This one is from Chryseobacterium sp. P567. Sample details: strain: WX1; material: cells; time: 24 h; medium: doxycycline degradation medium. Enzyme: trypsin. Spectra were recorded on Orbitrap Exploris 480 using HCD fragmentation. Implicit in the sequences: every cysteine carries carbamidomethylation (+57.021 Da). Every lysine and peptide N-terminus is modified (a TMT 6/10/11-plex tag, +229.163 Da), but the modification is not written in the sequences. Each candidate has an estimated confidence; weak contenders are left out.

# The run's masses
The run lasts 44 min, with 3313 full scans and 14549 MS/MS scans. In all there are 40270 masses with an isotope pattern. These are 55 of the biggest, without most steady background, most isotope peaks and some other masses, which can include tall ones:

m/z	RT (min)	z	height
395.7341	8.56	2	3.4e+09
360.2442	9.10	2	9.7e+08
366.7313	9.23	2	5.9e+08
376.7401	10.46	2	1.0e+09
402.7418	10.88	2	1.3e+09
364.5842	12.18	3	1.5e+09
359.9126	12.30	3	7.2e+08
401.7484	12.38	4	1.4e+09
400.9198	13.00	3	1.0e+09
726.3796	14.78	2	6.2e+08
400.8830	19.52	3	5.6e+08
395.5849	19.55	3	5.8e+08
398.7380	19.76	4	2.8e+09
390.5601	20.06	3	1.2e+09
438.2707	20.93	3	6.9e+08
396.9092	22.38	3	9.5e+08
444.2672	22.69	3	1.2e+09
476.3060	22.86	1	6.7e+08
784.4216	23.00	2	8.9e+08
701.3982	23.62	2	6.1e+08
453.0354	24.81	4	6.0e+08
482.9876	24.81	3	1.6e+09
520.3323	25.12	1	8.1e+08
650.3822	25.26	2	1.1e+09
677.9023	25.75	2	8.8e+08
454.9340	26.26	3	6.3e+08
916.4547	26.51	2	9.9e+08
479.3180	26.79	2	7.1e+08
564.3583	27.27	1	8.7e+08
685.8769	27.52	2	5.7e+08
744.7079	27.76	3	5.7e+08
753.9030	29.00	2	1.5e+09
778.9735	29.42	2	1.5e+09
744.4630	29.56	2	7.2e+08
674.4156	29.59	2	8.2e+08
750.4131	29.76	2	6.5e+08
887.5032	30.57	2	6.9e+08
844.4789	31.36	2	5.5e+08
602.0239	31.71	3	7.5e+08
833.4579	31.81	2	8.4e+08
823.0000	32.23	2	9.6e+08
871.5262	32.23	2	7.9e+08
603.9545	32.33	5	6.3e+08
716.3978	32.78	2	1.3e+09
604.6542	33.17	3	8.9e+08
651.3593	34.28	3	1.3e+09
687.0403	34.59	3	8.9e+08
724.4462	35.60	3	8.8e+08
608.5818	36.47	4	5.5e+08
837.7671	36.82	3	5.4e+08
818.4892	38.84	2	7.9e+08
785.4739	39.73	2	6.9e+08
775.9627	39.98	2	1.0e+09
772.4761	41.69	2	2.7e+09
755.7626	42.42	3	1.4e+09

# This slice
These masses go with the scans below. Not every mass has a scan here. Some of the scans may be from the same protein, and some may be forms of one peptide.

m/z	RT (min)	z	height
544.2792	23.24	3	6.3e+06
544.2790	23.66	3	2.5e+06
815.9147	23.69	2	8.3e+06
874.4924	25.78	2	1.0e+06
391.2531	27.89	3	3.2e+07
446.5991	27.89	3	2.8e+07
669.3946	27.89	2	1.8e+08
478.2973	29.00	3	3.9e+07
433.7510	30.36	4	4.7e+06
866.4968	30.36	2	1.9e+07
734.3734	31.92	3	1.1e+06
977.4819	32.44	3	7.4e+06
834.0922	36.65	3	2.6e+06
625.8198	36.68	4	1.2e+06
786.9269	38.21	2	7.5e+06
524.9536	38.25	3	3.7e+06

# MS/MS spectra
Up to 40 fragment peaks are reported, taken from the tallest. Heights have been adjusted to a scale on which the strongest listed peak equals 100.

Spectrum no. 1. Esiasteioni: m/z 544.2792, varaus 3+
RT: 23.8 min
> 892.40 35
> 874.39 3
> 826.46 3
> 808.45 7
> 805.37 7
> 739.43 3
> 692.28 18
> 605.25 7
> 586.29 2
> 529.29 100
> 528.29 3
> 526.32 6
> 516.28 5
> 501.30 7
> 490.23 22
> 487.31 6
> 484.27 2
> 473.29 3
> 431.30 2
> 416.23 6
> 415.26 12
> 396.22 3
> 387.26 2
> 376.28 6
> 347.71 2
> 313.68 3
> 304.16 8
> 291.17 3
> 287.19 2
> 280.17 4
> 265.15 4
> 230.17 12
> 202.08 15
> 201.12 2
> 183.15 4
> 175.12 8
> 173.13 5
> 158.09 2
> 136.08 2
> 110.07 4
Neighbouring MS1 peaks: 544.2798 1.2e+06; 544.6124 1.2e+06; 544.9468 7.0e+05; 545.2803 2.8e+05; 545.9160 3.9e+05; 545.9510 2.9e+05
Hits:
1. GQNPLSLSN(deam)GEER	99%
From: fumarylacetoacetase (fahA, A0A5R9PT98, Chryseobacterium indologenes)
Fragment annotation: y1 (175.12), y2 (304.16), y4 (490.23), y5 (605.25), y6 (692.28), y7 (805.37), y8 (892.40), b1 (287.19), b3 (529.29), b5 (739.43), b6 (826.46), y1-NH3 (158.09), y8-H2O (874.39), b6-H2O (808.45), a2 (387.26), a3 (501.30), int LS-CO (173.13), int LS (201.12), tag ion (230.17)

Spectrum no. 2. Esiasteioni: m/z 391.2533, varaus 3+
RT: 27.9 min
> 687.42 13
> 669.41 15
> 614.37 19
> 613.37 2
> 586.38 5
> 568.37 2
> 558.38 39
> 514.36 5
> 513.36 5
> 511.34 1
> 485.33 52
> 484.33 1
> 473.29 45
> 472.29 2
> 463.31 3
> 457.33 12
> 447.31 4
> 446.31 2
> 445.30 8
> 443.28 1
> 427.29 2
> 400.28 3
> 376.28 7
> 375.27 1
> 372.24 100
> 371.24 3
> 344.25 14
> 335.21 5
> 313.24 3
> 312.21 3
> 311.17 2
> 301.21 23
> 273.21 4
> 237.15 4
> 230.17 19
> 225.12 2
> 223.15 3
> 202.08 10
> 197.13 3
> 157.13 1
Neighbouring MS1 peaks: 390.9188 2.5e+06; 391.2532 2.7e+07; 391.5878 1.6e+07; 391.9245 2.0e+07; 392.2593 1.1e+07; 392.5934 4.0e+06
Hits:
1. AALELS(-h2o)K	90%
From: Histone H1 (EU348_01095, A0A411DHK6, Chryseobacterium indologenes)
Fragment annotation: y1 (376.28), y2 (445.30), y2++ (223.15), y3 (558.38), y4 (687.42), b1 (301.21), b2 (372.24), b3 (485.33), b4 (614.37), y2-H2O (427.29), y4-H2O (669.41), y4-H2O++ (335.21), a1 (273.21), a2 (344.25), a3 (457.33), precursor++ (586.38), tag ion (230.17)

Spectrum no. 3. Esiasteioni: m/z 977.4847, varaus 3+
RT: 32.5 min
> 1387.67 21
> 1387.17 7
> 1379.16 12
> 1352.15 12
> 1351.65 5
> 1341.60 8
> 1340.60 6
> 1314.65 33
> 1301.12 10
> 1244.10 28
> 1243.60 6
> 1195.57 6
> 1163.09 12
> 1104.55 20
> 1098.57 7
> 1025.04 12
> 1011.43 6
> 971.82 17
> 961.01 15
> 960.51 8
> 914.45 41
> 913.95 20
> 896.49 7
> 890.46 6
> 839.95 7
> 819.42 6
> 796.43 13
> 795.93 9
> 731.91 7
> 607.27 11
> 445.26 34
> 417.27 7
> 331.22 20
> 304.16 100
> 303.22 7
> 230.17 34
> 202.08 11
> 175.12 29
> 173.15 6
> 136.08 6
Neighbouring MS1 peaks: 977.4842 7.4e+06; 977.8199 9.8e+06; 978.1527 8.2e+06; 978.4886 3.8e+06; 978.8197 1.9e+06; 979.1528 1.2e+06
Hits:
1. TNPGGYAVDKESLEQFETSDER	90%
From: Tyrosine lyase ThiH (SAMN05421785_10712, A0A1N7PLT7, Chryseobacterium gambrini)
Fragment annotation: y1 (175.12), y2 (304.16), y5 (607.27), y8 (1011.43), y11 (1340.60), y13++ (913.95), y20++ (1243.60), b1 (331.22), b2 (445.26), b6 (819.42), b7 (890.46), b9 (1104.55), b11++ (795.93), b14++ (960.51), a1 (303.22), a2 (417.27), precursor-NH3+++ (971.82), imm Y (136.08), tag ion (230.17), b11++ iso1 (796.43), y13++ iso1 (914.45), b14++ iso1 (961.01), y11 iso1 (1341.60)

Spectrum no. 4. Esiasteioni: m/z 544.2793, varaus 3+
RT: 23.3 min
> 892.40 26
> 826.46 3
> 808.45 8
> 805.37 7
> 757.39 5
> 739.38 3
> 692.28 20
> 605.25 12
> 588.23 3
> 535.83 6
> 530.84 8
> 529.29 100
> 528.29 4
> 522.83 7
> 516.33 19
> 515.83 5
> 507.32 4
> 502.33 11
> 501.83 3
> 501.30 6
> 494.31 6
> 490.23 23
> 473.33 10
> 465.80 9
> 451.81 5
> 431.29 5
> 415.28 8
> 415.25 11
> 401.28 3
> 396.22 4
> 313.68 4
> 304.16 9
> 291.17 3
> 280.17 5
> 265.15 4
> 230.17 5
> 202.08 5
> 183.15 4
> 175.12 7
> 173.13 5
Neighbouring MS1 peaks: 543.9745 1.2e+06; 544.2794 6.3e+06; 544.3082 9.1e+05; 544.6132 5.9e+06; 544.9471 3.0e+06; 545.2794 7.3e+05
The same precursor as scan 1. The peaks in common include scan 1's b6, y1, y2, y4, y5, y6, y7 and y8.
Hits:
1. GQNPLSLSN(deam)GEER	99%
From: fumarylacetoacetase (fahA, A0A5R9PT98, Chryseobacterium indologenes)
Fragment annotation: y1 (175.12), y2 (304.16), y4 (490.23), y5 (605.25), y6 (692.28), y7 (805.37), y8 (892.40), b2 (415.25), b3 (529.29), b6 (826.46), y5-NH3 (588.23), b6-H2O (808.45), a3 (501.30), tag ion (230.17)

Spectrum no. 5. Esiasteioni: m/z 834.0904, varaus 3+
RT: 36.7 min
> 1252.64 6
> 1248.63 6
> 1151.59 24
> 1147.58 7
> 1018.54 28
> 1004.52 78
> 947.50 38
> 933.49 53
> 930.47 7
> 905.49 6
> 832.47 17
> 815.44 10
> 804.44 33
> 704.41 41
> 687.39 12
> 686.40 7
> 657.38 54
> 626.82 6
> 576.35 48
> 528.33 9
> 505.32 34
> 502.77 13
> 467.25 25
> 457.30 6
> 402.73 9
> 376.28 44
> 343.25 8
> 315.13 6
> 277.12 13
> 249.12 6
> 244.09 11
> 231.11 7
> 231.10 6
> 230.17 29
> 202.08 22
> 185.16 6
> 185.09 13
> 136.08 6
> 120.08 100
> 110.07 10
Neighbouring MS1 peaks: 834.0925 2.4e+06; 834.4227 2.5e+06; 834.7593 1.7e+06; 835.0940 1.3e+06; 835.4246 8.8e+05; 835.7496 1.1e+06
Hits:
1. INAEFEAFTTEAN(deam)QQAEK	98%
From: Histone H1 (EU348_01095, A0A411DHK6, Chryseobacterium indologenes)
Fragment annotation: y1 (376.28), y2 (505.32), y3 (576.35), y4 (704.41), y5 (832.47), y6 (947.50), y7 (1018.54), y8 (1147.58), y9 (1248.63), b1 (343.25), b2 (457.30), b3 (528.33), b4 (657.38), b5 (804.44), b6 (933.49), b7 (1004.52), b8 (1151.59), b9 (1252.64), y4-H2O (686.40), y4-NH3 (687.39), y5-NH3 (815.44), y6-NH3 (930.47), a6 (905.49), int TE (231.10), int FT-H2O (231.11), int N(deam)Q (244.09), int FT (249.12), int EF (277.12), int NAE (315.13), imm F (120.08), tag ion (230.17)

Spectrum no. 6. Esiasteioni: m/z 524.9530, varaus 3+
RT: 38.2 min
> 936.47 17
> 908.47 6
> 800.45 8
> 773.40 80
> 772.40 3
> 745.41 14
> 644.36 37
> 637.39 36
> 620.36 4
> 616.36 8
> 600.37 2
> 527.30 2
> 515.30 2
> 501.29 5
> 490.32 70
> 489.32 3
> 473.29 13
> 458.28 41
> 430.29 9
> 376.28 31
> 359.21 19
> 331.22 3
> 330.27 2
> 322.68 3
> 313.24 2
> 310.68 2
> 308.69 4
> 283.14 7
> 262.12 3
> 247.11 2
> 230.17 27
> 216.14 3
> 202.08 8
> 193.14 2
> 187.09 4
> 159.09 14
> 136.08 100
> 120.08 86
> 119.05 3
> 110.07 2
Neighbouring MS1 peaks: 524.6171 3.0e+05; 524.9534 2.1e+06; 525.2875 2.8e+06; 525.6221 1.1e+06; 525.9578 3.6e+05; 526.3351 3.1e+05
Hits:
1. EVWEYFNK	99%
From: beta-lactamase (bla-A, A0A411DMH2, Chryseobacterium indologenes)
Fragment annotation: y1 (376.28), y2 (490.32), y3 (637.39), y4 (800.45), b1 (359.21), b2 (458.28), b3 (644.36), b4 (773.40), b5 (936.47), y2-NH3 (473.29), y3-NH3 (620.36), y3-NH3++ (310.68), a1 (331.22), a2 (430.29), a3 (616.36), a4 (745.41), a5 (908.47), int FN (262.12), imm F (120.08), imm Y (136.08), imm W (159.09), tag ion (230.17)

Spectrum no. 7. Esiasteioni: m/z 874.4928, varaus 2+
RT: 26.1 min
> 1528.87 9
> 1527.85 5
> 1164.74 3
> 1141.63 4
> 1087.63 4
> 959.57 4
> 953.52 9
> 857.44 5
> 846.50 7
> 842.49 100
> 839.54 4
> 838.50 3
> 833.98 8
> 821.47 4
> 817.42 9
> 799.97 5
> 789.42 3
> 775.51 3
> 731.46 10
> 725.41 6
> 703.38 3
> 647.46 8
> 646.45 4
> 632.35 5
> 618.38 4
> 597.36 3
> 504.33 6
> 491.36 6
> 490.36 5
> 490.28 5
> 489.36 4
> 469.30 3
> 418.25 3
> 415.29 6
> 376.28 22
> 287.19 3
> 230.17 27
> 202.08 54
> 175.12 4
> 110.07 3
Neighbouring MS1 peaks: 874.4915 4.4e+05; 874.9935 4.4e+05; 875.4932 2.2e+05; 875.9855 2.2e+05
Hits:
1. GM(ox)VQQIDLNQK	99%
From: Decarboxylase (EU348_10550, A0A411DMT8, Chryseobacterium indologenes)
Fragment annotation: y1 (376.28), y2 (504.33), y3 (618.38), y4 (731.46), y5 (846.50), y6 (959.57), y7 (1087.63), b1 (287.19), b5 (789.42), b3-CH4SO (469.30), b4-CH4SO (597.36), b5-CH4SO (725.41), b6-CH4SO (838.50), b7-CH4SO (953.52), precursor-CH4SO++ (842.49), tag ion (230.17)

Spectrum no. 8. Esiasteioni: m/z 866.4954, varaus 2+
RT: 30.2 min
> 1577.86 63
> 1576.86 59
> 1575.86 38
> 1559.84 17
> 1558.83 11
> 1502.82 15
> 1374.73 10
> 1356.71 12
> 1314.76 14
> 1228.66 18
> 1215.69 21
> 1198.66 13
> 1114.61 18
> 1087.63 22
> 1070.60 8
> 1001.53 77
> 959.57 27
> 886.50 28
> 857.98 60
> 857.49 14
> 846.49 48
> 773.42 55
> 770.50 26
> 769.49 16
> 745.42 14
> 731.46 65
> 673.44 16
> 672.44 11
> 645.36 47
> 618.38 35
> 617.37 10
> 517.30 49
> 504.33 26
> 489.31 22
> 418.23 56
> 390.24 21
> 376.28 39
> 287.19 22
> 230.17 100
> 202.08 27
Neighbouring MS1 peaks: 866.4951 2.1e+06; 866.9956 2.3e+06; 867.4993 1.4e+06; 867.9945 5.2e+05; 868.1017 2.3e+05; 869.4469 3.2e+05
Relative to scan 7, the neutral mass is about 15.99 Da lighter. The peaks in common include scan 7's b1, y1, y2, y3, y4, y5, y6 and y7. Moved by the same mass: scan 7's b5 to 773.42.
Hits:
1. GMVQQIDLNQK	99%
From: Decarboxylase (EU348_10550, A0A411DMT8, Chryseobacterium indologenes)
Fragment annotation: y1 (376.28), y2 (504.33), y3 (618.38), y4 (731.46), y5 (846.49), y6 (959.57), y7 (1087.63), y8 (1215.69), y9 (1314.76), b1 (287.19), b2 (418.23), b3 (517.30), b4 (645.36), b5 (773.42), b6 (886.50), b7 (1001.53), b8 (1114.61), b9 (1228.66), b10 (1356.71), y7-NH3 (1070.60), y8-NH3 (1198.66), a2 (390.24), a3 (489.31), a4 (617.37), a5 (745.42), precursor-H2O++ (857.49), precursor-NH3++ (857.98), tag ion (230.17)

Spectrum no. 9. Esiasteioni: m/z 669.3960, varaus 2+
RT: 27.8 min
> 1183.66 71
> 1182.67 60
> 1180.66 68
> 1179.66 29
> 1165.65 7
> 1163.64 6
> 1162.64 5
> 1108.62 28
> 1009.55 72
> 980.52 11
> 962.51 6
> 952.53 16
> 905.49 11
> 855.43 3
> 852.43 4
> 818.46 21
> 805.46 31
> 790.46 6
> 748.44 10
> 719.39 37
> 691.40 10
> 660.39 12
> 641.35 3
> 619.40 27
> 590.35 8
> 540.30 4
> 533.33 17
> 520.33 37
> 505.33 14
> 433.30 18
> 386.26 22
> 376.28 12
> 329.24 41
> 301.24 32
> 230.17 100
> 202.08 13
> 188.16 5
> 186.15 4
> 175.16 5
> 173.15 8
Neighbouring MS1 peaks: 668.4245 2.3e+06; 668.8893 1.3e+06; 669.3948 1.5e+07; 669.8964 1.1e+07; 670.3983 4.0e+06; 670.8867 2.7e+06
Hits:
1. VGFGEVSGK	99%
From: fumarylacetoacetase (fahA, A0A5R9PT98, Chryseobacterium indologenes)
Fragment annotation: y1 (376.28), y2 (433.30), y3 (520.33), y4 (619.40), y5 (748.44), y6 (805.46), y7 (952.53), y8 (1009.55), b1 (329.24), b2 (386.26), b3 (533.33), b4 (590.35), b5 (719.39), b6 (818.46), b7 (905.49), b8 (962.51), a1 (301.24), a3 (505.33), a5 (691.40), a6 (790.46), precursor-H2O++ (660.39), tag ion (230.17)

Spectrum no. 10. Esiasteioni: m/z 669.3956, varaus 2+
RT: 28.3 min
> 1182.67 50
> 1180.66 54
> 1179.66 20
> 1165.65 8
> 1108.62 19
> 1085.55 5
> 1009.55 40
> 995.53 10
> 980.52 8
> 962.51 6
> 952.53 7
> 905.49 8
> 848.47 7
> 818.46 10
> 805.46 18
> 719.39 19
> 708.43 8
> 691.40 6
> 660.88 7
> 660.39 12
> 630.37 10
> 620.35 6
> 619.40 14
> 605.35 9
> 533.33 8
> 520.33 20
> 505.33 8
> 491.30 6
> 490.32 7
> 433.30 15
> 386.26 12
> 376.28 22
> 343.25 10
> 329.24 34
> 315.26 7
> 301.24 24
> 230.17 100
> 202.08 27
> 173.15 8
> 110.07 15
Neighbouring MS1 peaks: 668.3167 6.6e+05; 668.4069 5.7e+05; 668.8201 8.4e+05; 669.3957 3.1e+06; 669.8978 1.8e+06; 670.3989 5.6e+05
Same precursor as scan 9. The peaks in common include that scan's b8, y1, y2, y3, y4, y6, y7 and y8.
Hits:
1. VGFGEVSGK	99%
From: fumarylacetoacetase (fahA, A0A5R9PT98, Chryseobacterium indologenes)
Fragment annotation: y1 (376.28), y2 (433.30), y3 (520.33), y4 (619.40), y6 (805.46), y7 (952.53), y8 (1009.55), b1 (329.24), b2 (386.26), b3 (533.33), b5 (719.39), b6 (818.46), b7 (905.49), b8 (962.51), a1 (301.24), a3 (505.33), a5 (691.40), precursor-H2O++ (660.39), precursor-NH3++ (660.88), tag ion (230.17)

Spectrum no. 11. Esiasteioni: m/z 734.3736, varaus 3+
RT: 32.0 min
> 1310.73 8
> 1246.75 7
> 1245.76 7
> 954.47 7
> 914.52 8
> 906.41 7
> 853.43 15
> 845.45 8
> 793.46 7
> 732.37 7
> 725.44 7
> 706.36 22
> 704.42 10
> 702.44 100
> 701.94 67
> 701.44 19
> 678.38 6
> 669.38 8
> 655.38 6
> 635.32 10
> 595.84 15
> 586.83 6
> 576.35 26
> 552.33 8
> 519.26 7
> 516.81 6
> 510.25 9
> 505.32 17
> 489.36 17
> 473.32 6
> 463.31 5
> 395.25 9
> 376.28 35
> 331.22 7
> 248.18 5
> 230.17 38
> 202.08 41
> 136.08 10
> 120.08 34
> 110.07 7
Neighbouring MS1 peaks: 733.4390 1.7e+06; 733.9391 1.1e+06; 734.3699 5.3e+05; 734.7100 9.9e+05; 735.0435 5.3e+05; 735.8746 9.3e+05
Relative to scan 5, the neutral mass is about 299.15 Da lighter. The peaks in common include scan 5's y1, y2, y3 and y4.
Hits:
1. EFEAFTTEANQQAEK	99%
From: Histone H1 (EU348_01095, A0A411DHK6, Chryseobacterium indologenes)
Fragment annotation: y1 (376.28), y2 (505.32), y3 (576.35), y4 (704.42), b3 (635.32), b4 (706.36), b5 (853.43), b6 (954.47), a1 (331.22), imm F (120.08), tag ion (230.17)

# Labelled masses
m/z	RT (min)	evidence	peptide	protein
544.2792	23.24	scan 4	GQNPLSLSN(deam)GEER	fahA
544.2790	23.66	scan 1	GQNPLSLSN(deam)GEER	fahA
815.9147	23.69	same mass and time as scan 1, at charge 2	GQNPLSLSN(deam)GEER	fahA
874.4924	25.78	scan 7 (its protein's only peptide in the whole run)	GM(ox)VQQIDLNQK	Decarboxylase (A0A411DMT8) (rests on one peptide)
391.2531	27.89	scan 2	AALELS(-h2o)K	Histone H1 (A0A411DHK6)
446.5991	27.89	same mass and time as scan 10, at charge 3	VGFGEVSGK	fahA
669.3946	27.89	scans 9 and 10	VGFGEVSGK	fahA
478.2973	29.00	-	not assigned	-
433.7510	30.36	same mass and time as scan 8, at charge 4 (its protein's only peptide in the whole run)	GMVQQIDLNQK	Decarboxylase (A0A411DMT8) (rests on one peptide)
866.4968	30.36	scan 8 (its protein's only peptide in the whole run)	GMVQQIDLNQK	Decarboxylase (A0A411DMT8) (rests on one peptide)
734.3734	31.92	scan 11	EFEAFTTEANQQAEK	Histone H1 (A0A411DHK6)
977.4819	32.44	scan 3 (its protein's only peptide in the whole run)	TNPGGYAVDKESLEQFETSDER	Tyrosine lyase ThiH (A0A1N7PLT7) (rests on one peptide)
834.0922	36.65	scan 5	INAEFEAFTTEAN(deam)QQAEK	Histone H1 (A0A411DHK6)
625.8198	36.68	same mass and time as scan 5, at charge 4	INAEFEAFTTEAN(deam)QQAEK	Histone H1 (A0A411DHK6)
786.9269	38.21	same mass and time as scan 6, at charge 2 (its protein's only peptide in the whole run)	EVWEYFNK	bla-A (rests on one peptide)
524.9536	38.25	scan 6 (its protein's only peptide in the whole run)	EVWEYFNK	bla-A (rests on one peptide)

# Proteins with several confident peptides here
- Scans 1, 4, 9 and 10: 2 peptides of fumarylacetoacetase (fahA, A0A5R9PT98, Chryseobacterium indologenes). These scans cover residues 368-380 and 402-410 of its 415 residues.
- Scans 2, 5 and 11: 3 peptides of Histone H1 (EU348_01095, A0A411DHK6, Chryseobacterium indologenes). These scans cover residues 8-25 and 37-43 of its 58 residues.